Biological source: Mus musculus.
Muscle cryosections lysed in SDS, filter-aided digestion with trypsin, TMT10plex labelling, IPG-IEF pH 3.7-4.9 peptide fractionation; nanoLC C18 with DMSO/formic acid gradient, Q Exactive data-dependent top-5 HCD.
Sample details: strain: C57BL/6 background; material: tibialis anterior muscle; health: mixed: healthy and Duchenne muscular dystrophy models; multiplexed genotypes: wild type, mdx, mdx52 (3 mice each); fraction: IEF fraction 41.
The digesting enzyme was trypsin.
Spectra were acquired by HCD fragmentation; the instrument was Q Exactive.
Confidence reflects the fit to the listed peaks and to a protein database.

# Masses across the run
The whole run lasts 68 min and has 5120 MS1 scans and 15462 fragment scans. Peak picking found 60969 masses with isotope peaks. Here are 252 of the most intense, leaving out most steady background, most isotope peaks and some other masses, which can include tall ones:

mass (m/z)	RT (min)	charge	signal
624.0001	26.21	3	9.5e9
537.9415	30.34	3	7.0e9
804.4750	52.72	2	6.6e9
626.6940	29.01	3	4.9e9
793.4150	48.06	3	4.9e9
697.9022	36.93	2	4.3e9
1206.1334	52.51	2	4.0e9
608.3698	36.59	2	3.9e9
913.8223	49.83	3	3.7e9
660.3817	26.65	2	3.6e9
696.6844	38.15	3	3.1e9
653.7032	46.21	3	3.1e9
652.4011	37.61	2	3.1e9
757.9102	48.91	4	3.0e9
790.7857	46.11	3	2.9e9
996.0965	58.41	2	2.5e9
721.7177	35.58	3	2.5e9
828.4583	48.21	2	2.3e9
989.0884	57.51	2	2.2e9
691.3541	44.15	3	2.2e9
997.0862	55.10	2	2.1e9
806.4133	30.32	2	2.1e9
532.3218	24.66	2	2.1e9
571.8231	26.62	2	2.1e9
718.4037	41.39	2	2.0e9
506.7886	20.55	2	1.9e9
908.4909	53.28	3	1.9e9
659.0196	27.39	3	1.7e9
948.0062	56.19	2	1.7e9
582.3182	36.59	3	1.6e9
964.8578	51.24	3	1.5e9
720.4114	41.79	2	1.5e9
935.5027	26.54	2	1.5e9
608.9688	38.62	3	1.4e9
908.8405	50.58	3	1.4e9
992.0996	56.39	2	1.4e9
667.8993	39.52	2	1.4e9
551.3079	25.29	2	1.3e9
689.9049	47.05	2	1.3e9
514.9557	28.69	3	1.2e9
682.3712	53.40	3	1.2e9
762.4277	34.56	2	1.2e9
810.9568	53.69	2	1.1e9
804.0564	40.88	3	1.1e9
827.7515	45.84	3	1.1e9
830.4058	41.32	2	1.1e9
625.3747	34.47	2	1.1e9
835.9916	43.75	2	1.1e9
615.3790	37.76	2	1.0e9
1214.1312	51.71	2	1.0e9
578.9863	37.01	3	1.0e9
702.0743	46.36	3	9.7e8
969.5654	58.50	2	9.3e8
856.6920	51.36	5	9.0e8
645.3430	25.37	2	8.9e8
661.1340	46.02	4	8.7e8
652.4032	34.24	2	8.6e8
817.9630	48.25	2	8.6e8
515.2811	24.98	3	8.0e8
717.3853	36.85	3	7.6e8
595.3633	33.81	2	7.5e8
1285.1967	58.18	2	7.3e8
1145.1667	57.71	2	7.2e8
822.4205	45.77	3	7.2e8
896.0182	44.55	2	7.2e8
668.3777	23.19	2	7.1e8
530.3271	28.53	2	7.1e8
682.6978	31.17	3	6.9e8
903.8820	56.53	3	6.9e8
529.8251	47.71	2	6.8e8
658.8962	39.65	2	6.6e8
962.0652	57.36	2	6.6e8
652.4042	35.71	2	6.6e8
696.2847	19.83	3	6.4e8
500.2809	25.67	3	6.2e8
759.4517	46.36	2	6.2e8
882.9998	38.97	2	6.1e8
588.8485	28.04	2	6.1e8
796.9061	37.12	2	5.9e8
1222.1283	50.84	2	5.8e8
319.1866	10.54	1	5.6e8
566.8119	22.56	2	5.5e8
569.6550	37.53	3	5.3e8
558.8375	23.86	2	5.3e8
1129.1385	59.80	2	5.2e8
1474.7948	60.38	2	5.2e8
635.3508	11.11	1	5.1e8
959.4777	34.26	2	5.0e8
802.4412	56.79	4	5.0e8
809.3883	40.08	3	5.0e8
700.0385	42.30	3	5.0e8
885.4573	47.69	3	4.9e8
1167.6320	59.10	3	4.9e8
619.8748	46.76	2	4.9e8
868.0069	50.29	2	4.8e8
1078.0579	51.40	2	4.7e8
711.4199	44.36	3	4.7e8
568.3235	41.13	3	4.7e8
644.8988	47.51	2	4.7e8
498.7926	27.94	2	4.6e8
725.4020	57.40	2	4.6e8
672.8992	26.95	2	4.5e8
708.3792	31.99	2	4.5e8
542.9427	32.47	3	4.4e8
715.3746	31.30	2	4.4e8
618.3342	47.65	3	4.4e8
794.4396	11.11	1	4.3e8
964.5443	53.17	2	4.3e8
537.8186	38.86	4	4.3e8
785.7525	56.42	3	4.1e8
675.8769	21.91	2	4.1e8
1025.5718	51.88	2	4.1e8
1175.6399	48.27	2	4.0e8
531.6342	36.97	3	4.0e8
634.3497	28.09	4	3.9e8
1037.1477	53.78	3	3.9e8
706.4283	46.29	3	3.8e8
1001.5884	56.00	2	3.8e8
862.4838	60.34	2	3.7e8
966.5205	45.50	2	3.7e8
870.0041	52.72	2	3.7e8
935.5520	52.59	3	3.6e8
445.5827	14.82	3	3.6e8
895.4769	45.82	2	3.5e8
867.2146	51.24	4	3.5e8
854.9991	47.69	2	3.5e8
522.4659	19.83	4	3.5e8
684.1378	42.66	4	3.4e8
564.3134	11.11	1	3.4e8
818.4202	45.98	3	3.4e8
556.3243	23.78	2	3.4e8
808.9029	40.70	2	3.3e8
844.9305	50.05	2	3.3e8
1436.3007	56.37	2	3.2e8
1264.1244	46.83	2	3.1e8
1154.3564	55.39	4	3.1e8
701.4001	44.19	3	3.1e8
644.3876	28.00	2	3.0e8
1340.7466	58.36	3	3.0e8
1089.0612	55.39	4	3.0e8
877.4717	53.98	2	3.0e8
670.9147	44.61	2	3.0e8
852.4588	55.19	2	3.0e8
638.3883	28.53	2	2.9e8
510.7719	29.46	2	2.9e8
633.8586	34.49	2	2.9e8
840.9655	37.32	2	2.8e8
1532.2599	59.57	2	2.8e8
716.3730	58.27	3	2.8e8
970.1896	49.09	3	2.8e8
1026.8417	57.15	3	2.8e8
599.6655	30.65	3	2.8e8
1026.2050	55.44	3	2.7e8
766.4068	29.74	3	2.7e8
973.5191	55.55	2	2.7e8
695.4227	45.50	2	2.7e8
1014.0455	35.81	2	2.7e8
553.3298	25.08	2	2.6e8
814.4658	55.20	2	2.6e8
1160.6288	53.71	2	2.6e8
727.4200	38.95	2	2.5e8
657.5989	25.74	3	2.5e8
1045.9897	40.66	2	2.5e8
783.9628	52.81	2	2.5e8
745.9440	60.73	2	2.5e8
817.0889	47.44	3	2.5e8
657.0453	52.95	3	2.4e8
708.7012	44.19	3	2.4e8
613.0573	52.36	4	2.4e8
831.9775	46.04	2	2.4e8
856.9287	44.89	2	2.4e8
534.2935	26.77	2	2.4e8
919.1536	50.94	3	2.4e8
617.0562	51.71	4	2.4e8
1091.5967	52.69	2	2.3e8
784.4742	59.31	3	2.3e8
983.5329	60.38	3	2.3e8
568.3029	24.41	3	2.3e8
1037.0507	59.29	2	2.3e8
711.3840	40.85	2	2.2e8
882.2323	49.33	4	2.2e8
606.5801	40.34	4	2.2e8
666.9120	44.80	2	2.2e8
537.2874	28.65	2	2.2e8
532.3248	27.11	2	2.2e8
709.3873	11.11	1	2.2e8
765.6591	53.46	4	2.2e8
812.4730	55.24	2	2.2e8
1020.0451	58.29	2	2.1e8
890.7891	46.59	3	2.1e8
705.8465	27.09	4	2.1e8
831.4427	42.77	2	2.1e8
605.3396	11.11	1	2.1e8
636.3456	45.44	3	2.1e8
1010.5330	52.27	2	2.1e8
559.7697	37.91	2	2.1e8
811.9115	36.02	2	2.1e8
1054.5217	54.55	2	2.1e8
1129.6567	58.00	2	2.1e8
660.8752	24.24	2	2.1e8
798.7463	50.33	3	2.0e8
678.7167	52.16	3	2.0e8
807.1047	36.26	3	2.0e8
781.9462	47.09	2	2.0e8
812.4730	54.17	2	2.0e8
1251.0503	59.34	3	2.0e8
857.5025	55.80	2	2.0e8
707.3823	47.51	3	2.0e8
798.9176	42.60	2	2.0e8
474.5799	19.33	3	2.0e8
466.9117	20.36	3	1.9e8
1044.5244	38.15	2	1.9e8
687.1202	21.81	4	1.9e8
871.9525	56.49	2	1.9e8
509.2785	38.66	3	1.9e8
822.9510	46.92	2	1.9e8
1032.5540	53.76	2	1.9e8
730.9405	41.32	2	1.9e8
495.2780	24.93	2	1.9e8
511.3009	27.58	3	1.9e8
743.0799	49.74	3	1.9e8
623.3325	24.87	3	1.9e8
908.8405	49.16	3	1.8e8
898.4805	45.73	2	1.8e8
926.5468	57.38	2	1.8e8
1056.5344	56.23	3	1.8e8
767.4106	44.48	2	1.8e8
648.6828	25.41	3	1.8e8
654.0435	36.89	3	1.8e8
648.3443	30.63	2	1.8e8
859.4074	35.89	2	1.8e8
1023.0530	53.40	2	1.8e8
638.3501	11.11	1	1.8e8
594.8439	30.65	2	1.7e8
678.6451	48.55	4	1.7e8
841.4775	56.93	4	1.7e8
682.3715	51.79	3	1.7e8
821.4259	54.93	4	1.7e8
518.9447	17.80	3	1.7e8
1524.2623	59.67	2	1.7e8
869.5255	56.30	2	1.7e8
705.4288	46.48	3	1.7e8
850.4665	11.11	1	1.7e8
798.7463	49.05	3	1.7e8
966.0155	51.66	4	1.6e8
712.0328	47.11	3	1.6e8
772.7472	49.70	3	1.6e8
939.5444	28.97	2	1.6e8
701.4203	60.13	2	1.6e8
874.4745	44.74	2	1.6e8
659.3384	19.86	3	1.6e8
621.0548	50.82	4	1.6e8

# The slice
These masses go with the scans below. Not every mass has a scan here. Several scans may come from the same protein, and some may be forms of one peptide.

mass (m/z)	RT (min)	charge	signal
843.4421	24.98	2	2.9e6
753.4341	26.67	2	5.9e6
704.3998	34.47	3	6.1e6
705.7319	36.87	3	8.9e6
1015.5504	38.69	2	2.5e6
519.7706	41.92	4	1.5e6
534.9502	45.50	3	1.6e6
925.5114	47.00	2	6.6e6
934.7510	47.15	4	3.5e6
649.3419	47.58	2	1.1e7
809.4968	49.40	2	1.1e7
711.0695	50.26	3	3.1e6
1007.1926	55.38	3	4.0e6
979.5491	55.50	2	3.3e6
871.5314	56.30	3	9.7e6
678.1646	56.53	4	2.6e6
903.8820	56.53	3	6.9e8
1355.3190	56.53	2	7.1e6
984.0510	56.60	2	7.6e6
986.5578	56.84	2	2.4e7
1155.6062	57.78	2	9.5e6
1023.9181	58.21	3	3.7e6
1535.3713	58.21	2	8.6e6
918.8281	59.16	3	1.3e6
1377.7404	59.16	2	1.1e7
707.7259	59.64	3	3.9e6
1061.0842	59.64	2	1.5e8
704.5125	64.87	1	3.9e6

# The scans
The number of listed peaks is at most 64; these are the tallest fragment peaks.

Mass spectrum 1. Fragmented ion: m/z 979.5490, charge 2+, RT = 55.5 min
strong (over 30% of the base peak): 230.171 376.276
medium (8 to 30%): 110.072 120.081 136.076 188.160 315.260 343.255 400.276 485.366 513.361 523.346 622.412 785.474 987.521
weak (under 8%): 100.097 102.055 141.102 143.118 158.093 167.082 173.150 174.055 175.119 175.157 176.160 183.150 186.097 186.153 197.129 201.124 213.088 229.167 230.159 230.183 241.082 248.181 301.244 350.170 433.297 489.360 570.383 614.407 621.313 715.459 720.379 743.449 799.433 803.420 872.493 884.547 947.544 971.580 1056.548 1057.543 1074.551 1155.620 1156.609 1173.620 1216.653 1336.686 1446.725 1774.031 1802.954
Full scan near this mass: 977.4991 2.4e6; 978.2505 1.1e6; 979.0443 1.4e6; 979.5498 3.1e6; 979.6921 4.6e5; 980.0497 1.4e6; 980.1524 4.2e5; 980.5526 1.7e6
Candidate sequences: {"[+229.1629]-LGLTEEDSVYVFK[+229.1629]": "confident, 99%"}
Protein: Calsequestrin-1 (Casq1, O09165)
Annotation:
230.17 → cleaved tag
376.28 → y(1)
523.35 → y(2)
400.28 → b(2)
343.26 → b(1)
315.26 → a(1)
987.52 → b(7)
120.08 → immonium F
485.37 → a(3)
785.47 → y(4)
513.36 → b(3)
136.08 → immonium Y
622.41 → y(3)
971.58 → y(6)
614.41 → b(4)
1074.55 → b(8)
1173.62 → b(9)
743.45 → b(5)
1336.69 → b(10)
872.49 → b(6)
1155.62 → b(9)-18
715.46 → a(5)
102.06 → immonium E
884.55 → y(5)
1056.55 → b(8)-18
350.17 → int SVY

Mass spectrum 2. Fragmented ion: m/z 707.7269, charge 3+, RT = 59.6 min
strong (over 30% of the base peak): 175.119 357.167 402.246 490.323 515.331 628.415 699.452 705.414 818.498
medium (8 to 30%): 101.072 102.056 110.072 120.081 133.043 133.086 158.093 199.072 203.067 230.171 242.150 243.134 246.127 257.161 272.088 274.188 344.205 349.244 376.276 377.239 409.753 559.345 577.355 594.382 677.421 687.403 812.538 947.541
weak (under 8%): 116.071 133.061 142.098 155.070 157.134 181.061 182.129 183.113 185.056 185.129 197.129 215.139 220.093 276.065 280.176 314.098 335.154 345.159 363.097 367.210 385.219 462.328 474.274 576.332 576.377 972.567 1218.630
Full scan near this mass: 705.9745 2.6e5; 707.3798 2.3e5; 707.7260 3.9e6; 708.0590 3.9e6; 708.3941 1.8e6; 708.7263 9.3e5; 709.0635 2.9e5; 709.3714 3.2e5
Candidate sequences: {"[+229.1629]-FLSQIESDC[+57.0215]LALLQVR": "confident, 99%"}
Protein: Hexokinase-2 (Hk2, O08528)
Annotation:
705.41 → b(4)
699.45 → y(6)
515.33 → y(4)
175.12 → y(1)
628.42 → y(5)
490.32 → b(2)
402.25 → y(3)
818.50 → b(5)
577.36 → b(3)
377.24 → b(1)
230.17 → cleaved tag
274.19 → y(2)
559.35 → b(3)-18
687.40 → b(4)-18
947.54 → b(6)
133.04 → immonium C(cam)
102.06 → immonium E
242.15 → int QI
243.13 → int IE
158.09 → y(1)-17
677.42 → a(4)
203.07 → int SD
101.07 → immonium Q
812.54 → y(7)
257.16 → y(2)-17
349.24 → a(1)
120.08 → immonium F
345.16 → int C[+57.0215]LA
385.22 → y(3)-17
185.13 → int LA
157.13 → int LA-28
363.10 → int SDC[+57.0215]
276.07 → int DC[+57.0215]
972.57 → y(8)
462.33 → a(2)
185.06 → int SD-18
215.14 → int IE-28

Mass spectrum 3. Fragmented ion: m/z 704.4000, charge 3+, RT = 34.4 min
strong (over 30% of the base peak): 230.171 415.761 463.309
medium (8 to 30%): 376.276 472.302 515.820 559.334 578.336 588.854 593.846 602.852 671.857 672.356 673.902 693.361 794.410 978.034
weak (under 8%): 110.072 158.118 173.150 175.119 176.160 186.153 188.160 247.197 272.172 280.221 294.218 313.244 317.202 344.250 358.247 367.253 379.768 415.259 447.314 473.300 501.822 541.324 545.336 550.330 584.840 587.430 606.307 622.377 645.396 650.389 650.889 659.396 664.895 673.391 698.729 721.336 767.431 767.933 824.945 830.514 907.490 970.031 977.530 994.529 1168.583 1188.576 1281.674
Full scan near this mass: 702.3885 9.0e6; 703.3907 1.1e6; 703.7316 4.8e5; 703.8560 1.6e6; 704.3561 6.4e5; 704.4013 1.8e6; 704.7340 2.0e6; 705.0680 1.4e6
Candidate sequences: {"[+229.1629]-K[+229.1629]QDLSSSLTDDSK[+229.1629]": "confident, 99%"}
Protein: Dual E2 ubiquitin-conjugating enzyme/E3 ubiquitin-protein ligase BIRC6 (Birc6, O88738)
Annotation:
415.76 → b(3)^2
230.17 → cleaved tag
463.31 → y(2)
376.28 → y(1)
578.34 → y(3)
593.85 → b(7)-18^2
794.41 → y(5)
515.82 → b(5)^2
602.85 → b(7)^2
693.36 → y(4)
472.30 → b(4)^2
559.33 → b(6)^2
830.51 → b(3)
550.33 → b(6)-18^2
650.89 → b(8)-18^2 13C
698.73 → parent-17^3
767.93 → b(10)^2 13C
824.95 → b(11)^2
294.22 → b(1)^2
767.43 → b(10)^2
650.39 → b(8)-18^2
587.43 → b(1)
907.49 → y(6)
659.40 → b(8)^2
994.53 → y(7)
1281.67 → y(10)
358.25 → b(2)^2
1168.58 → y(9)

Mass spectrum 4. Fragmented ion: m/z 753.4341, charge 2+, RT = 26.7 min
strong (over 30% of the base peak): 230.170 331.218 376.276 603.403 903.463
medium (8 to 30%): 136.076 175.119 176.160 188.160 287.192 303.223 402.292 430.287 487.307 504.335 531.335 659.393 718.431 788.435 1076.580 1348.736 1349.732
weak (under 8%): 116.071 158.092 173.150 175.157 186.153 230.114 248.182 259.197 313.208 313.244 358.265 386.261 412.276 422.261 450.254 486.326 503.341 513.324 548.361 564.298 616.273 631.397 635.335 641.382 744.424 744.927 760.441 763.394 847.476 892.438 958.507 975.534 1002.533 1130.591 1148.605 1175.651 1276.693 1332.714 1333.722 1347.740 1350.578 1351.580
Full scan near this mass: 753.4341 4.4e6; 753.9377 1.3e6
Candidate sequences: {"[+229.1629]-TVTQEDVQK[+229.1629]": "confident, 99%"}
Protein: Xin actin-binding repeat-containing protein 2 (Xirp2, Q4U4S6)
Annotation:
230.17 → cleaved tag
331.22 → b(1)
603.40 → y(3)
903.46 → b(6)
376.28 → y(1)
430.29 → b(2)
504.34 → y(2)
303.22 → a(1)
402.29 → a(2)
531.34 → b(3)
718.43 → y(4)
788.44 → b(5)
659.39 → b(4)
1076.58 → y(7)
487.31 → y(2)-17
847.48 → y(5)
412.28 → b(2)-18
1002.53 → b(7)
744.93 → parent-17^2
1130.59 → b(8)
975.53 → y(6)
1175.65 → y(8)
958.51 → y(6)-17
230.11 → int TQ
513.32 → b(3)-18
760.44 → a(5)
641.38 → b(4)-18
744.42 → parent-18^2
631.40 → a(4)
358.27 → y(1)-18
503.34 → a(3)
486.33 → y(2)-18

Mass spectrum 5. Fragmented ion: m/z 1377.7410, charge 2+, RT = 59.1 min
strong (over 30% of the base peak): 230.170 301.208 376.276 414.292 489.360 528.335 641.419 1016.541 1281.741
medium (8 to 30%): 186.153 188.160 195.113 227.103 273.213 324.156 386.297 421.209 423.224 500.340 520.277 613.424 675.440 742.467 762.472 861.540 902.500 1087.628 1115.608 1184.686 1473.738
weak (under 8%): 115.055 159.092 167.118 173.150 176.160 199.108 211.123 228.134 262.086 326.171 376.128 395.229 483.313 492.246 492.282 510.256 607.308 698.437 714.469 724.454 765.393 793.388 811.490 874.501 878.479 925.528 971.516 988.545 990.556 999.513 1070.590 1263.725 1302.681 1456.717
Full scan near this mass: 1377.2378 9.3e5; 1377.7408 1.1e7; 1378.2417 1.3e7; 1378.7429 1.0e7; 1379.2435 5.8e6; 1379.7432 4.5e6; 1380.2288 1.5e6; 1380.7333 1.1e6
Candidate sequences: {"[+229.1629]-ALNLTC[+57.0215]NVWGDPPPEVSWLK[+229.1629]": "confident, 99%"}
Protein: Myomesin-1 (Myom1, Q62234)
Annotation:
230.17 → cleaved tag
528.34 → b(3)
301.21 → b(1)
376.28 → y(1)
1281.74 → y(9)
414.29 → b(2)
641.42 → b(4)
1016.54 → b(7)
489.36 → y(2)
273.21 → a(1)
762.47 → y(4)
742.47 → b(5)
1087.63 → y(7)
675.44 → y(3)
613.42 → a(4)
1115.61 → b(8)
1184.69 → y(8)
500.34 → a(3)
227.10 → int PE
421.21 → int PPPE
386.30 → a(2)
423.22 → int PPEV
861.54 → y(5)
324.16 → int PPE
1473.74 → b(11)
195.11 → int PP
520.28 → int PPPEV
902.50 → b(6)
159.09 → immonium W
988.55 → a(7)
874.50 → a(6)
724.45 → b(5)-18
199.11 → int PE-28
714.47 → a(5)
326.17 → int PEV
1456.72 → b(11)-17
999.51 → b(7)-17
167.12 → int PP-28
1263.73 → y(9)-18
510.26 → int PPEVS
262.09 → int TC[+57.0215]
228.13 → int LN
607.31 → int PPPEVS
376.13 → int TC[+57.0215]N

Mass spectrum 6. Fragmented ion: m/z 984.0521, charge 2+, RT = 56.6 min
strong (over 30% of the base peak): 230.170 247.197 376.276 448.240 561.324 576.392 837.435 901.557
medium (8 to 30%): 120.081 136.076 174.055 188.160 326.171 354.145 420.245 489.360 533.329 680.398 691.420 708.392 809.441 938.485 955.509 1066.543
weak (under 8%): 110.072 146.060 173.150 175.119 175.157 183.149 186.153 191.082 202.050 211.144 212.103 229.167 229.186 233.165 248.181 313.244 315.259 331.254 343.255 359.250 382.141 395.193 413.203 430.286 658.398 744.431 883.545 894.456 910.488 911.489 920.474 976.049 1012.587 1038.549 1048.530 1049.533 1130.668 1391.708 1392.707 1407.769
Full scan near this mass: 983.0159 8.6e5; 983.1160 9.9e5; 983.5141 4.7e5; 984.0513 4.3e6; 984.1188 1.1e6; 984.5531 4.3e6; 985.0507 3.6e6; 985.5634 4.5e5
Candidate sequences: {"[+229.1629]-W[+31.9898]LFETQPLDSIK[+229.1629]": "fairly confident, 90%"}
Protein: Xin actin-binding repeat-containing protein 2 (Xirp2, Q4U4S6)
Annotation:
230.17 → cleaved tag
376.28 → y(1)
448.24 → b(1)
576.39 → y(3)
901.56 → y(6)
837.44 → b(4)
561.32 → b(2)
533.33 → a(2)
420.25 → a(1)
708.39 → b(3)
1066.54 → b(6)
120.08 → immonium F
938.49 → b(5)
489.36 → y(2)
680.40 → a(3)
691.42 → y(4)
809.44 → a(4)
326.17 → int PLD
920.47 → b(5)-18
183.15 → int PL-28
1049.53 → b(6)-18 13C
1392.71 → b(9) 13C
1012.59 → y(7)-17
1048.53 → b(6)-18
413.20 → int PLDS
1391.71 → b(9)
1130.67 → y(8)
1038.55 → a(6)
211.14 → int PL
883.55 → y(6)-18
910.49 → a(5)
359.25 → y(1)-17

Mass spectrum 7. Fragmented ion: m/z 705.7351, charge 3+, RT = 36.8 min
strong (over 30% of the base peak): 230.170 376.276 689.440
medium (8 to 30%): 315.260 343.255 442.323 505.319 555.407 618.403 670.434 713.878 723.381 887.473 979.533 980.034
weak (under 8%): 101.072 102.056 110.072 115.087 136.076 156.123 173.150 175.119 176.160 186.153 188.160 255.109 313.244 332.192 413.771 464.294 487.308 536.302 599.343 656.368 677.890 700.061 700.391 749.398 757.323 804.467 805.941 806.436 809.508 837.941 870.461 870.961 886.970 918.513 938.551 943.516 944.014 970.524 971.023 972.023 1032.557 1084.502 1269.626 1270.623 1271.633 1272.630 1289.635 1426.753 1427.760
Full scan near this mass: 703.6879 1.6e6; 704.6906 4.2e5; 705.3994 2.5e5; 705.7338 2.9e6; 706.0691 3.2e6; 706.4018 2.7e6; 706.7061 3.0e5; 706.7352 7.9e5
Candidate sequences: {"[+229.1629]-IVIDREQNNDALEK[+229.1629]": "confident, 99%"}
Protein: Xin actin-binding repeat-containing protein 2 (Xirp2, Q4U4S6)
Annotation:
230.17 → cleaved tag
376.28 → y(1)
689.44 → y(4)
713.88 → b(10)^2
343.26 → b(1)
505.32 → y(2)
442.32 → b(2)
670.43 → b(4)
315.26 → a(1)
618.40 → y(3)
555.41 → b(3)
723.38 → y(10)^2
887.47 → y(13)^2 13C
700.39 → parent-17^3 13C
804.47 → y(5)
1272.63 → y(9)-17
487.31 → y(2)-18
886.97 → y(13)^2
749.40 → b(11)^2
1271.63 → y(9)-18
938.55 → b(6)-17
700.06 → parent-17^3
809.51 → b(5)-17
870.96 → b(13)^2 13C
1427.76 → b(10) 13C
102.06 → immonium E
413.77 → b(5)^2
806.44 → b(12)^2 13C
599.34 → b(8)^2
918.51 → y(6)
1426.75 → b(10)
1032.56 → y(7)
656.37 → b(9)^2
805.94 → b(12)^2
870.46 → b(13)^2
101.07 → immonium Q

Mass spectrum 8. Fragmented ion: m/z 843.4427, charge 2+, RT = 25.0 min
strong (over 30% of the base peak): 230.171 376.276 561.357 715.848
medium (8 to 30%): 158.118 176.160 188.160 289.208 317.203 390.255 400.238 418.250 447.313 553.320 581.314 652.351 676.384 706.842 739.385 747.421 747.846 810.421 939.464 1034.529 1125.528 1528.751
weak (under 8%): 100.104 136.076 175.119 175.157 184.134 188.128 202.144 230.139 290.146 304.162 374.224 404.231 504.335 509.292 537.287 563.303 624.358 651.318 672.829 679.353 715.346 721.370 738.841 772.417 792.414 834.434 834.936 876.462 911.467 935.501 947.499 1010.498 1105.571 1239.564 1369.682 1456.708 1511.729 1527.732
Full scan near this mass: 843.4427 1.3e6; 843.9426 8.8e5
Candidate sequences: {"[+229.1629]-STYASAEADGGAK[+229.1629]": "confident, 99%"}
Protein: Myosin-8 (Myh8, P13542)
Annotation:
230.17 → cleaved tag
561.36 → y(4)
376.28 → y(1)
652.35 → b(4)
581.31 → b(3)
317.20 → b(1)
418.25 → b(2)
1125.53 → b(9)
553.32 → a(3)
739.39 → b(5)
747.42 → y(6)
390.26 → a(2)
289.21 → a(1)
447.31 → y(2)
939.46 → b(7)
810.42 → b(6)
1034.53 → y(9)
676.38 → y(5)
400.24 → b(2)-18
624.36 → a(4)
504.34 → y(3)
1105.57 → y(10)
834.94 → parent-17^2
1010.50 → b(8)
876.46 → y(7)
721.37 → b(5)-18
563.30 → b(3)-18
1369.68 → y(12)
834.43 → parent-18^2
792.41 → b(6)-18
1239.56 → b(11)
947.50 → y(8)
136.08 → immonium Y
911.47 → a(7)

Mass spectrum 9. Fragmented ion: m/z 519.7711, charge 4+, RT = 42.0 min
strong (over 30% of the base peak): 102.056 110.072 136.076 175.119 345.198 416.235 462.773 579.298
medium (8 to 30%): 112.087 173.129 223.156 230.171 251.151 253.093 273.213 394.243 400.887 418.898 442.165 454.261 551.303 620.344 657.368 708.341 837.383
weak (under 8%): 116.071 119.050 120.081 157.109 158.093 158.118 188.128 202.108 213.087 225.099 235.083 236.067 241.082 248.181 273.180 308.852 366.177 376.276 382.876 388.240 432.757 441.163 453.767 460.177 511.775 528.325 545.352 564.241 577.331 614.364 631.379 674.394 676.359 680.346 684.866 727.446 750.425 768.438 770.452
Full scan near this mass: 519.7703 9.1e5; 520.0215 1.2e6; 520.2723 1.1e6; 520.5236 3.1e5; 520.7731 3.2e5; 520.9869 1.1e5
Candidate sequences: {"[+229.1629]-N[+0.9840]AYEESLDHLETLRR": "confident, 99%"}
Protein: Myosin-8 (Myh8, P13542)
Annotation:
136.08 → immonium Y
416.24 → b(2)
345.20 → b(1)
462.77 → y(7)^2
175.12 → y(1)
102.06 → immonium E
579.30 → b(3)
110.07 → immonium H
230.17 → cleaved tag
708.34 → b(4)
551.30 → a(3)
251.15 → int HL
253.09 → int DH
657.37 → y(5)-17
112.09 → immonium R-17
454.26 → y(7)-17^2
620.34 → y(10)^2
394.24 → y(6)^2
223.16 → int HL-28
837.38 → b(5)
680.35 → a(4)
388.24 → a(2)
273.18 → y(4)^2
770.45 → y(6)-17
366.18 → int LDH
157.11 → y(1)-18
528.33 → y(4)-17
225.10 → int DH-28
308.85 → y(7)^3
511.78 → y(8)-17^2
545.35 → y(4)
674.39 → y(5)
453.77 → y(7)-18^2
158.09 → y(1)-17
684.87 → y(11)^2
676.36 → y(11)-17^2

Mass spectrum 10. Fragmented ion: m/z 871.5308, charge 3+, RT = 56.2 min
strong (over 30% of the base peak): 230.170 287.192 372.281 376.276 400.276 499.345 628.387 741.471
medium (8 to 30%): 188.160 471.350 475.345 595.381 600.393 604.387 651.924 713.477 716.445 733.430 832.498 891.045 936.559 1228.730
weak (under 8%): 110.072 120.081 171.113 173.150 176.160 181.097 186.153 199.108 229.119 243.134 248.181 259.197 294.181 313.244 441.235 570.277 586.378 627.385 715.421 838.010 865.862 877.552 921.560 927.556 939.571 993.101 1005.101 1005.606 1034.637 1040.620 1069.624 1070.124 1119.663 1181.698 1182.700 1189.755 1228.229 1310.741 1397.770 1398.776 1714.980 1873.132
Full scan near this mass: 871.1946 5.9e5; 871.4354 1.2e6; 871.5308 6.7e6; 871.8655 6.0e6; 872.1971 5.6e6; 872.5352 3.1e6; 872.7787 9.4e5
Candidate sequences: {"[+229.1629]-GIVELPTLEELK[+229.1629]VEEVK[+229.1629]": "confident, 99%"}
Protein: NADH dehydrogenase [ubiquinone] 1 alpha subcomplex subunit 8 (Ndufa8, Q9DCJ5)
Annotation:
628.39 → b(4)
230.17 → cleaved tag
400.28 → b(2)
741.47 → b(5)
376.28 → y(1)
287.19 → b(1)
372.28 → a(2)
499.35 → b(3)
475.35 → y(2)
936.56 → y(12)^2
832.50 → y(5)
733.43 → y(4)
600.39 → a(4)
604.39 → y(3)
651.92 → y(7)^2
891.05 → b(12)^2
471.35 → a(3)
716.45 → y(8)^2
595.38 → y(6)^2
713.48 → a(5)
259.20 → a(1)
1070.12 → b(15)^2 13C
939.57 → b(7)
1005.61 → b(14)^2 13C
865.86 → parent-17^3
993.10 → y(13)^2
586.38 → y(3)-18
1189.76 → y(6)
181.10 → int PT-18
1069.62 → b(15)^2
1005.10 → b(14)^2
715.42 → y(4)-18
921.56 → b(7)-18
441.24 → int ELPT
229.12 → int VE
570.28 → int PTLEE
1310.74 → b(10)
927.56 → y(12)-18^2
199.11 → int PT
294.18 → y(3)-17^2
171.11 → int PT-28
1182.70 → b(9) 13C
1181.70 → b(9)
1034.64 → b(8)-18
243.13 → int EL

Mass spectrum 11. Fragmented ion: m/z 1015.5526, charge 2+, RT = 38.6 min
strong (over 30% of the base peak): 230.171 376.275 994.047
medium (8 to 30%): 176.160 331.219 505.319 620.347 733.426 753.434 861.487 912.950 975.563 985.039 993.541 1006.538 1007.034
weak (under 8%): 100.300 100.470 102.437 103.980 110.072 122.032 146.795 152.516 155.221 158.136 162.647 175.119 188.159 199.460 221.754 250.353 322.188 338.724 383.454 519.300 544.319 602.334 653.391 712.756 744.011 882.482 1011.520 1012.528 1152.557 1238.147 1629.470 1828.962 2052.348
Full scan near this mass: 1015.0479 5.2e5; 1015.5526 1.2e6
Candidate sequences: {"[+229.1629]-TTSTLQREETFEK[+229.1629] at M+2": "fairly confident, 85%", "[+229.1629]-TTSTLQ[+0.9840]REETFEK[+229.1629] at M+1": "doubtful, 5%"}
Deamidation and a 13C precursor both add about 1 Da.
Protein: Myomesin-1 (Myom1, Q62234)
Annotation under the best match:
230.17 → cleaved tag
376.28 → y(1)
620.35 → b(4)
753.43 → y(4)
331.22 → b(1)
505.32 → y(2)
733.43 → b(5)
861.49 → b(6)
519.30 → b(3)
882.48 → y(5)
1012.53 → y(6) 13C
602.33 → b(4)-18
1011.52 → y(6)

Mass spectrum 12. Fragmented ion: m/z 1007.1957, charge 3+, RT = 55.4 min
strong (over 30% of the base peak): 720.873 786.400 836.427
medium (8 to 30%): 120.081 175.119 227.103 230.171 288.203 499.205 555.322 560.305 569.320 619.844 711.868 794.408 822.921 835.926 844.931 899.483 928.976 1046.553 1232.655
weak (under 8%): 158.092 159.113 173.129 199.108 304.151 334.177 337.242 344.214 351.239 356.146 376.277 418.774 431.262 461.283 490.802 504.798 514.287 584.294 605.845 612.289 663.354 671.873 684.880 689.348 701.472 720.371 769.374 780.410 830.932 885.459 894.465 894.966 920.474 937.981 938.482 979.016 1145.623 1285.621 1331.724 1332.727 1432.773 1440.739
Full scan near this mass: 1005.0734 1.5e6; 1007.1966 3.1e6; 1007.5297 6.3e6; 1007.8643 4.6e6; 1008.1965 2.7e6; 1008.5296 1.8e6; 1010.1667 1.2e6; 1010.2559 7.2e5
Candidate sequences: {"[+229.1629]-NK[+229.1629]YGSETSDFTVSVFIPEEE[+14.0157]LR": "fairly confident, 85%", "[+229.1629]-NK[+229.1629]YGSETSDFTVSVFIPEE[+14.0157]ELR": "doubtful, 5%"}
Too few site-determining ions to place the modification firmly.
Protein: Myomesin-1 (Myom1, Q62234)
Annotation under the best match:
720.87 → b(9)^2
786.40 → y(6)
836.43 → b(11)-18^2 13C
835.93 → b(11)-18^2
230.17 → cleaved tag
928.98 → b(13)-18^2
1046.55 → y(8)
794.41 → b(10)^2
569.32 → b(6)^2
844.93 → b(11)^2
1232.66 → y(10)
175.12 → y(1)
120.08 → immonium F
560.31 → y(4)
899.48 → y(7)
619.84 → b(7)^2
499.21 → int PEEE[+14.0157]
227.10 → int PE
288.20 → y(2)
711.87 → b(9)-18^2
1145.62 → y(9)
431.26 → y(3)
504.80 → b(5)^2
938.48 → b(13)^2 13C
663.35 → b(8)^2
356.15 → int PEE
885.46 → b(12)-18^2
769.37 → y(6)-17
894.97 → b(12)^2 13C
1332.73 → y(11) 13C
1331.72 → y(11)
937.98 → b(13)^2
344.21 → b(1)
461.28 → b(4)^2
199.11 → int PE-28
701.47 → b(2)
351.24 → b(2)^2
1432.77 → y(12)
894.47 → b(12)^2
158.09 → y(1)-17
612.29 → int PEEE[+14.0157]L
334.18 → int SVF
689.35 → y(5)
1440.74 → b(9)

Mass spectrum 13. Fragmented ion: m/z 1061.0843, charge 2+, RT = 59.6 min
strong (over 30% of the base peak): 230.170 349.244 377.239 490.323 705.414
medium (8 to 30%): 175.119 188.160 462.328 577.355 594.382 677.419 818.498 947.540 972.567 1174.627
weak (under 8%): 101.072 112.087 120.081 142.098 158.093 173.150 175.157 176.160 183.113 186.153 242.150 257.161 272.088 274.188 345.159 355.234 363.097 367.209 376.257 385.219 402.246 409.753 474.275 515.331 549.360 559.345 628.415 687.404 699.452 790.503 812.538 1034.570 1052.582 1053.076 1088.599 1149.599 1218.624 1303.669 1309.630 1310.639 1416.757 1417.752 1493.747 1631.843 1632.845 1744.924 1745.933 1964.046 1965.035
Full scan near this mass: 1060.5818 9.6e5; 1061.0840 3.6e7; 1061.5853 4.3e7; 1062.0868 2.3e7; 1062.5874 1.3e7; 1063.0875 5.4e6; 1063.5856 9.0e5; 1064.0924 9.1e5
Same neutral mass as scan 2, at another charge and at about the same time. The peaks in common include scan 2's y(1), y(2), y(3), y(4), y(5), y(6), y(7) and y(8).
Candidate sequences: {"[+229.1629]-FLSQIESDC[+57.0215]LALLQVR": "confident, 99%"}
Protein: Hexokinase-2 (Hk2, O08528)
Annotation:
230.17 → cleaved tag
377.24 → b(1)
349.24 → a(1)
490.32 → b(2)
705.41 → b(4)
972.57 → y(8)
175.12 → y(1)
577.36 → b(3)
818.50 → b(5)
462.33 → a(2)
947.54 → b(6)
677.42 → a(4)
1174.63 → y(10)
687.40 → b(4)-18
1303.67 → y(11)
158.09 → y(1)-17
1149.60 → b(8)
1632.85 → y(14) 13C
559.35 → b(3)-18
515.33 → y(4)
1417.75 → y(12) 13C
628.42 → y(5)
242.15 → int QI
402.25 → y(3)
699.45 → y(6)
274.19 → y(2)
345.16 → int C[+57.0215]LA
1631.84 → y(14)
257.16 → y(2)-17
1416.76 → y(12)
549.36 → a(3)
1745.93 → y(15) 13C
1493.75 → b(11)
120.08 → immonium F
790.50 → a(5)
1310.64 → b(9) 13C
363.10 → int SDC[+57.0215]
812.54 → y(7)
1309.63 → b(9)
112.09 → immonium R-17
355.23 → int LLQ
1744.92 → y(15)
101.07 → immonium Q
1034.57 → b(7)
385.22 → y(3)-17

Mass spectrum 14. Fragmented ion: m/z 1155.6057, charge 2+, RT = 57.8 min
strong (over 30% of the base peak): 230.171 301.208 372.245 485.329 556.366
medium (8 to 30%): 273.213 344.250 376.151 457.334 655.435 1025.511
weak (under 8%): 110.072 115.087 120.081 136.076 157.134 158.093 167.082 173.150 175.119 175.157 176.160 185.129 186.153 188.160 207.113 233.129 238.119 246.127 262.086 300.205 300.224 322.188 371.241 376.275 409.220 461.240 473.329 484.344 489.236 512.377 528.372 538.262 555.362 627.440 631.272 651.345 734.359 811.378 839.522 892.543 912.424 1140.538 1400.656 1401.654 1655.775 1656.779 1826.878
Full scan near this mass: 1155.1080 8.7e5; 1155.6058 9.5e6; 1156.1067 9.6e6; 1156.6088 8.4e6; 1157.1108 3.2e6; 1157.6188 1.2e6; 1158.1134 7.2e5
Candidate sequences: {"[+229.1629]-AAIAVPSAPYDITC[+57.0215]LESFR": "confident, 99%"}
Protein: a variant or close relative of Myomesin-1 (Myom1, Q62234)
Annotation:
556.37 → b(4)
372.25 → b(2)
485.33 → b(3)
301.21 → b(1)
230.17 → cleaved tag
655.44 → b(5)
344.25 → a(2)
273.21 → a(1)
457.33 → a(3)
1025.51 → y(8)
376.15 → int PYD
1656.78 → y(14) 13C
627.44 → a(5)
409.22 → y(3)
1655.78 → y(14)
528.37 → a(4)
175.12 → y(1)
1401.65 → y(11) 13C
1400.66 → y(11)
120.08 → immonium F
631.27 → int PSAPYD
185.13 → int AI
136.08 → immonium Y
322.19 → y(2)
538.26 → y(4)
912.42 → y(7)
158.09 → y(1)-17
811.38 → y(6)
1140.54 → y(9)
892.54 → b(8)-18
157.13 → int AI-28
262.09 → int TC[+57.0215]
651.35 → y(5)
839.52 → b(7)
489.24 → int PYDI

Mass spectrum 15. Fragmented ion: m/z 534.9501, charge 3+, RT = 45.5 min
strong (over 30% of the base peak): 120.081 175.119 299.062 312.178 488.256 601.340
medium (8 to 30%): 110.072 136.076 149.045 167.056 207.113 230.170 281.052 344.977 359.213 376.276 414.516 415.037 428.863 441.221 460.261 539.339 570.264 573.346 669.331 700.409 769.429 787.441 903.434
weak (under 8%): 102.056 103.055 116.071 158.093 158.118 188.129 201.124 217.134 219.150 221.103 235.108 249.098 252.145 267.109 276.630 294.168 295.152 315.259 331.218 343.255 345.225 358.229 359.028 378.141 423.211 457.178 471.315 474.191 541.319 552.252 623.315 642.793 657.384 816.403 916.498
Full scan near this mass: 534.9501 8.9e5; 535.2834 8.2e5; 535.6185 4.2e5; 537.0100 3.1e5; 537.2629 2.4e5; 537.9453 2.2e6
Candidate sequences: {"[+229.1629]-EEIVSFVEEHR": "confident, 99%"}
Protein: Calsequestrin-1 (Casq1, O09165)
Annotation:
488.26 → b(2)
120.08 → immonium F
601.34 → b(3)
175.12 → y(1)
312.18 → y(2)
570.26 → y(4)
230.17 → cleaved tag
669.33 → y(5)
110.07 → immonium H
359.21 → b(1)
700.41 → b(4)
207.11 → int SF-28
769.43 → b(5)-18
573.35 → a(3)
460.26 → a(2)
441.22 → y(3)
903.43 → y(7)
787.44 → b(5)
816.40 → y(6)
235.11 → int SF
249.10 → int EH-18
158.09 → y(1)-17
331.22 → a(1)
294.17 → y(2)-18
102.06 → immonium E
552.25 → y(4)-18
267.11 → int EH
295.15 → y(2)-17
916.50 → b(6)-18
423.21 → y(3)-18
276.63 → y(4)-18^2

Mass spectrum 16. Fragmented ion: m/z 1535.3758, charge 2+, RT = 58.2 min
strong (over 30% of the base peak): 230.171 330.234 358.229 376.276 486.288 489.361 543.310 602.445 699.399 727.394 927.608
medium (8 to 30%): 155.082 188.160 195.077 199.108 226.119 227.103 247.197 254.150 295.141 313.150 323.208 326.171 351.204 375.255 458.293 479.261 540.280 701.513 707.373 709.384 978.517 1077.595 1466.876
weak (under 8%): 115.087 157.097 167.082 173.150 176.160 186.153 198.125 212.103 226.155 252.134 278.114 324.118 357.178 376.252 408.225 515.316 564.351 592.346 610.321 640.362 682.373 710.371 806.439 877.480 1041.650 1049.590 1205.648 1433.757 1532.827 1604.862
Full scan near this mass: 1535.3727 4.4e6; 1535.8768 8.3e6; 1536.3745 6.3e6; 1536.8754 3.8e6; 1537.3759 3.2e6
Candidate sequences: {"[+229.1629]-QQGPSPPGVQLDVAPQSLNPEVLLK[+229.1629]": "confident, 99%"}
Protein: Bcl-2-like protein 13 (Bcl2l13, P59017)
Annotation:
230.17 → cleaved tag
376.28 → y(1)
358.23 → b(1)
486.29 → b(2)
727.39 → b(5)
543.31 → b(3)
927.61 → y(6)
489.36 → y(2)
602.45 → y(3)
330.23 → a(1)
699.40 → a(5)
226.12 → int PQ
227.10 → int PE
458.29 → a(2)
479.26 → int PPGVQ
701.51 → y(4)
326.17 → int PEV
978.52 → b(8)
709.38 → b(5)-18
351.20 → int PPGV
313.15 → int PQS
1077.60 → b(9)
254.15 → int PGV
540.28 → int PQSLN
295.14 → int PQS-18
155.08 → int GP
1466.88 → y(11)
199.11 → int PE-28
1041.65 → y(7)
640.36 → b(4)
1049.59 → a(9)
1433.76 → b(12)
610.32 → int PGVQLD
252.13 → int PPG
710.37 → b(5)-17
357.18 → int QLD
1205.65 → b(10)
157.10 → int GV
806.44 → b(6)-18
1532.83 → b(13)
212.10 → int NP
198.13 → int PQ-28
515.32 → a(3)
592.35 → int PPGVQL

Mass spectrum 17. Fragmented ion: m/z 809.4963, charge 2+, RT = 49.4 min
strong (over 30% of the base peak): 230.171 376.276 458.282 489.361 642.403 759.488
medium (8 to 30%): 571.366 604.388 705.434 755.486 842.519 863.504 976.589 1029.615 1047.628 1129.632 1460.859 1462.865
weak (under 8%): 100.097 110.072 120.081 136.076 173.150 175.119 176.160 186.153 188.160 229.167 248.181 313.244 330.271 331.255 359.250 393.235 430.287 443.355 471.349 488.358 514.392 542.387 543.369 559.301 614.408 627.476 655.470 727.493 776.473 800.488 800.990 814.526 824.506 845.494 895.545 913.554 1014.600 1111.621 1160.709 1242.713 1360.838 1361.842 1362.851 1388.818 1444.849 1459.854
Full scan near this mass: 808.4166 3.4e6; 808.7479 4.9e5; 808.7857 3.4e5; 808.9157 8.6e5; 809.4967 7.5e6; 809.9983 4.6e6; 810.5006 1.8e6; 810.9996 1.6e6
Candidate sequences: {"[+229.1629]-K[+100.0160]IALSATDLK[+229.1629]": "fairly confident, 90%"}
Protein: Myomesin-1 (Myom1, Q62234)
Annotation:
489.36 → y(2)
230.17 → cleaved tag
458.28 → b(1)
376.28 → y(1)
642.40 → b(3)
1129.63 → b(8)
571.37 → b(2)
863.50 → y(6)
755.49 → b(4)
1047.63 → y(8)
1029.62 → y(8)-18
604.39 → y(3)
842.52 → b(5)
976.59 → y(7)
705.43 → y(4)
776.47 → y(5)
543.37 → a(2)
471.35 → y(2)-18
727.49 → a(4)
1160.71 → y(9)
913.55 → b(6)
430.29 → a(1)
800.99 → parent-17^2
614.41 → a(3)
895.55 → b(6)-18
824.51 → b(5)-18
359.25 → y(1)-17
800.49 → parent-18^2
1242.71 → b(9)
814.53 → a(5)
1014.60 → b(7)
1111.62 → b(8)-18
845.49 → y(6)-18

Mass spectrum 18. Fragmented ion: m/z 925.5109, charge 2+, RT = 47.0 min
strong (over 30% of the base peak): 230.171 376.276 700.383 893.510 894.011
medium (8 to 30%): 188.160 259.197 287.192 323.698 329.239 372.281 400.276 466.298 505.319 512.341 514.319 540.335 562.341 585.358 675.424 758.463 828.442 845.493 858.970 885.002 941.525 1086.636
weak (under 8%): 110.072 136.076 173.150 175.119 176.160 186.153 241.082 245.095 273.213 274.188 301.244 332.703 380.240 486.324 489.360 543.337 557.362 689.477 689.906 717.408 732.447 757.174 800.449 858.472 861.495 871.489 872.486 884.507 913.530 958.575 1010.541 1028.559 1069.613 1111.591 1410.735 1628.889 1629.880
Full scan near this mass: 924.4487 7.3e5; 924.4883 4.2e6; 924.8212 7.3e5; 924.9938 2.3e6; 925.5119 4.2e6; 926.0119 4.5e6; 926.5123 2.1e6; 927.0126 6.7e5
Candidate sequences: {"[+229.1629]-GLNADQLSM[+15.9949]LGEK[+229.1629]": "confident, 99%"}
Protein: Signal transducer and activator of transcription 1 (Stat1, P42225)
Annotation:
230.17 → cleaved tag
894.01 → parent-64^2 13C
700.38 → b(5)
893.51 → parent-64^2
376.28 → y(1)
562.34 → y(3)
287.19 → b(1)
514.32 → b(3)
828.44 → b(6)
845.49 → y(6)-64
400.28 → b(2)
372.28 → a(2)
675.42 → y(4)
758.46 → y(5)-64
505.32 → y(2)
941.53 → b(7)
585.36 → b(4)
1086.64 → y(8)-64
259.20 → a(1)
557.36 → a(4)
958.58 → y(7)-64
1028.56 → b(8)
486.32 → a(3)
800.45 → a(6)
1010.54 → b(8)-18
1111.59 → b(9)-64
1410.74 → b(12)-64
913.53 → a(7)

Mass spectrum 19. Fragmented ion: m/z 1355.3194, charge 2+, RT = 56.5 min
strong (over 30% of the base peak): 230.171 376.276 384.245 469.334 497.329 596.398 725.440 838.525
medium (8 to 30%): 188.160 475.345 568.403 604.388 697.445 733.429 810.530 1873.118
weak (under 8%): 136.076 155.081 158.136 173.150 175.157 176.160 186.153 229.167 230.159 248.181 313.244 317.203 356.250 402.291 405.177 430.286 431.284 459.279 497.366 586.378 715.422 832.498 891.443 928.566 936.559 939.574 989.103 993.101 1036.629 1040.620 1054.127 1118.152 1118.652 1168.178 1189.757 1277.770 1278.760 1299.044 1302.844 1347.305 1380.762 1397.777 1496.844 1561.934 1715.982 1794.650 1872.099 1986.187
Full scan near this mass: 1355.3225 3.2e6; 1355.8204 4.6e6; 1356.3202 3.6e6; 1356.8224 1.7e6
Compared with scan 10, this peptide measures about 97.05 Da heavier. Recurring here: that scan's y(1), y(2), y(3), y(4), y(5), y(6), y(12)^2 and y(13)^2. Moved by the same mass: that scan's b(1) to 384.25 (b(2) here), b(2) to 497.33 (b(3) here), b(3) to 596.40 (b(4) here), b(4) to 725.44 (b(5) here), b(5) to 838.53 (b(6) here).
Candidate sequences: {"[+229.1629]-PGIVELPTLEELK[+229.1629]VEEVK[+229.1629]": "confident, 99%"}
Protein: NADH dehydrogenase [ubiquinone] 1 alpha subcomplex subunit 8 (Ndufa8, Q9DCJ5)
Annotation:
230.17 → cleaved tag
725.44 → b(5)
497.33 → b(3)
384.25 → b(2)
469.33 → a(3)
596.40 → b(4)
376.28 → y(1)
838.53 → b(6)
475.35 → y(2)
604.39 → y(3)
697.45 → a(5)
810.53 → a(6)
1873.12 → y(12) 13C
568.40 → a(4)
733.43 → y(4)
832.50 → y(5)
936.56 → y(12)^2
356.25 → a(2)
1872.10 → y(12)
1278.76 → b(10)
939.57 → b(13)^2
1189.76 → y(6)
989.10 → b(14)^2
586.38 → y(3)-18
1118.15 → b(16)^2
1036.63 → b(8)
1302.84 → y(7)
993.10 → y(13)^2
715.42 → y(4)-18

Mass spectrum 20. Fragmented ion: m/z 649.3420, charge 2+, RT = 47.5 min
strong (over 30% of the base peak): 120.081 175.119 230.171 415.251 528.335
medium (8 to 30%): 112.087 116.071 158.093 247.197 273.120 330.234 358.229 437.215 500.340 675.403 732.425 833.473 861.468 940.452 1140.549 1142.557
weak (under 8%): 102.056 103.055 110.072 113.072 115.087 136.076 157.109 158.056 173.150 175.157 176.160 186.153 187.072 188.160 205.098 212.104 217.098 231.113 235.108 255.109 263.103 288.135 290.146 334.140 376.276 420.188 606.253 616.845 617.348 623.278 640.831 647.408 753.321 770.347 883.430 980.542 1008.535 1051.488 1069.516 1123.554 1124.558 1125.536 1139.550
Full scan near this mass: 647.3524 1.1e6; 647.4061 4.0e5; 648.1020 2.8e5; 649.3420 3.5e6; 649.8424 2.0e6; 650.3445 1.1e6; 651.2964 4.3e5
Candidate sequences: {"[+229.1629]-QGIFGEFDR": "confident, 99%"}
Protein: Xin actin-binding repeat-containing protein 2 (Xirp2, Q4U4S6)
Annotation:
175.12 → y(1)
230.17 → cleaved tag
120.08 → immonium F
528.34 → b(3)
415.25 → b(2)
358.23 → b(1)
158.09 → y(1)-17
437.22 → y(3)
500.34 → a(3)
861.47 → b(6)
330.23 → a(1)
675.40 → b(4)
732.43 → b(5)
940.45 → y(8)
833.47 → a(6)
273.12 → y(2)-17
112.09 → immonium R-17
334.14 → int FGE
263.10 → int FD
420.19 → y(3)-17
647.41 → a(4)
1124.56 → b(8) 13C
187.07 → int GE
1123.55 → b(8)
623.28 → y(5)
770.35 → y(6)
102.06 → immonium E
205.10 → int FG
157.11 → y(1)-18
290.15 → y(2)
883.43 → y(7)
235.11 → int FD-28
640.83 → parent-17^2
1008.54 → b(7)
980.54 → a(7)
753.32 → y(6)-17
606.25 → y(5)-17

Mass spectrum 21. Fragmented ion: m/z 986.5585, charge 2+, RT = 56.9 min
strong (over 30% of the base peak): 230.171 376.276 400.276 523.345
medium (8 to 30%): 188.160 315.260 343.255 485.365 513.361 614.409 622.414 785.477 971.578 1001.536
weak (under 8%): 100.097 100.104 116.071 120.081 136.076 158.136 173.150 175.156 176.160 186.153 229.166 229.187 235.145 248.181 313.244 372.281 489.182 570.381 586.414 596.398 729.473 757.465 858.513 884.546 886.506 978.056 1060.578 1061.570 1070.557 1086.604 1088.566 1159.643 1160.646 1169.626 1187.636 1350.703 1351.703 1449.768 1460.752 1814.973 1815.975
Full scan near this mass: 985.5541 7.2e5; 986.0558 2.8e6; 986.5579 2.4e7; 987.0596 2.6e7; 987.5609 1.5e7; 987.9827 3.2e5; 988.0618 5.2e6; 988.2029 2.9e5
Compared with scan 1, the neutral mass is about 14.02 Da heavier. The peaks in common include scan 1's b(3), b(4), y(1), y(2), y(3), y(4), y(5) and y(6). Shifted by that mass: that scan's b(5) to 757.47, b(6) to 886.51, b(7) to 1001.54, b(8) to 1088.57, b(9) to 1187.64.
Candidate sequences: {"[+229.1629]-LGLTE[+14.0157]EDSVYVFK[+229.1629]": "fairly confident, 90%"}
Protein: Calsequestrin-1 (Casq1, O09165)
Annotation:
230.17 → cleaved tag
376.28 → y(1)
523.35 → y(2)
400.28 → b(2)
343.26 → b(1)
513.36 → b(3)
315.26 → a(1)
1001.54 → b(7)
622.41 → y(3)
485.37 → a(3)
614.41 → b(4)
785.48 → y(4)
971.58 → y(6)
1088.57 → b(8)
136.08 → immonium Y
757.47 → b(5)
1351.70 → b(10) 13C
1187.64 → b(9)
1350.70 → b(10)
886.51 → b(6)
596.40 → b(4)-18
1070.56 → b(8)-18
858.51 → a(6)
586.41 → a(4)
1449.77 → b(11)
1169.63 → b(9)-18
729.47 → a(5)
1160.65 → a(9) 13C
884.55 → y(5)
120.08 → immonium F
1086.60 → y(7)
372.28 → a(2)
1159.64 → a(9)
489.18 → int TE[+14.0157]ED
1060.58 → a(8)

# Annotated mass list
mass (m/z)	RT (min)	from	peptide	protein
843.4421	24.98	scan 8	[+229.1629]-STYASAEADGGAK[+229.1629]	Myh8
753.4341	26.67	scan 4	[+229.1629]-TVTQEDVQK[+229.1629]	Xirp2
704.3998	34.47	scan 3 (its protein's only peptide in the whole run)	[+229.1629]-K[+229.1629]QDLSSSLTDDSK[+229.1629]	Birc6 (rests on one peptide)
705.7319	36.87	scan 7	[+229.1629]-IVIDREQNNDALEK[+229.1629]	Xirp2
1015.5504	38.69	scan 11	[+229.1629]-TTSTLQREETFEK[+229.1629] at M+2	Myom1
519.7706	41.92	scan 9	[+229.1629]-N[+0.9840]AYEESLDHLETLRR	Myh8
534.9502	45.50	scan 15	[+229.1629]-EEIVSFVEEHR	Casq1
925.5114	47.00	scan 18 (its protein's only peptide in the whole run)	[+229.1629]-GLNADQLSM[+15.9949]LGEK[+229.1629]	Stat1 (rests on one peptide)
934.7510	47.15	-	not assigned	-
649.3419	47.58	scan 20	[+229.1629]-QGIFGEFDR	Xirp2
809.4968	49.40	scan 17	[+229.1629]-K[+100.0160]IALSATDLK[+229.1629]	Myom1
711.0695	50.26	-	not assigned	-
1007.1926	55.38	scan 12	[+229.1629]-NK[+229.1629]YGSETSDFTVSVFIPEEE[+14.0157]LR (site uncertain)	Myom1
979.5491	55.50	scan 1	[+229.1629]-LGLTEEDSVYVFK[+229.1629]	Casq1
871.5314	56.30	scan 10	[+229.1629]-GIVELPTLEELK[+229.1629]VEEVK[+229.1629]	Ndufa8
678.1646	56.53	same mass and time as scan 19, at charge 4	[+229.1629]-PGIVELPTLEELK[+229.1629]VEEVK[+229.1629]	Ndufa8
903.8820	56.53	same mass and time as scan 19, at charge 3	[+229.1629]-PGIVELPTLEELK[+229.1629]VEEVK[+229.1629]	Ndufa8
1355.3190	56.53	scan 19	[+229.1629]-PGIVELPTLEELK[+229.1629]VEEVK[+229.1629]	Ndufa8
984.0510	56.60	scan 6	[+229.1629]-W[+31.9898]LFETQPLDSIK[+229.1629]	Xirp2
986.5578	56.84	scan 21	[+229.1629]-LGLTE[+14.0157]EDSVYVFK[+229.1629]	Casq1
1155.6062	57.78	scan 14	[+229.1629]-AAIAVPSAPYDITC[+57.0215]LESFR	a variant or close relative of Myom1
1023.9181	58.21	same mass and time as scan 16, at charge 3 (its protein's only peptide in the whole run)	[+229.1629]-QQGPSPPGVQLDVAPQSLNPEVLLK[+229.1629]	Bcl2l13 (rests on one peptide)
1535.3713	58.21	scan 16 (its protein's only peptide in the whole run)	[+229.1629]-QQGPSPPGVQLDVAPQSLNPEVLLK[+229.1629]	Bcl2l13 (rests on one peptide)
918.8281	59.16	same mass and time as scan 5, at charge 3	[+229.1629]-ALNLTC[+57.0215]NVWGDPPPEVSWLK[+229.1629]	Myom1
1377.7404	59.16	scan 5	[+229.1629]-ALNLTC[+57.0215]NVWGDPPPEVSWLK[+229.1629]	Myom1
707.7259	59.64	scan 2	[+229.1629]-FLSQIESDC[+57.0215]LALLQVR	Hk2
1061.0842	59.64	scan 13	[+229.1629]-FLSQIESDC[+57.0215]LALLQVR	Hk2
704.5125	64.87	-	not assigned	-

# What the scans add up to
- Scans 1, 15 and 21: 2 peptides of Calsequestrin-1 (Casq1, O09165). These scans cover residues 121-133 and 250-260 of its 405 residues.
- Scans 4, 6, 7 and 20: 4 peptides of Xin actin-binding repeat-containing protein 2 (Xirp2, Q4U4S6). These scans cover residues 829-840, 1247-1255, 1799-1812 and 2544-2552 of its 3784 residues.
- Scans 5, 11, 12, 14 and 17: 5 peptides of Myomesin-1 (Myom1, Q62234) or of its close relatives.
- Scans 8 and 9: 2 peptides of Myosin-8 (Myh8, P13542). These scans cover residues 625-637 and 1489-1503 of its 1937 residues.
- Scans 10 and 19: 2 peptides of NADH dehydrogenase [ubiquinone] 1 alpha subcomplex subunit 8 (Ndufa8, Q9DCJ5). These scans cover residues 2-19 of its 172 residues.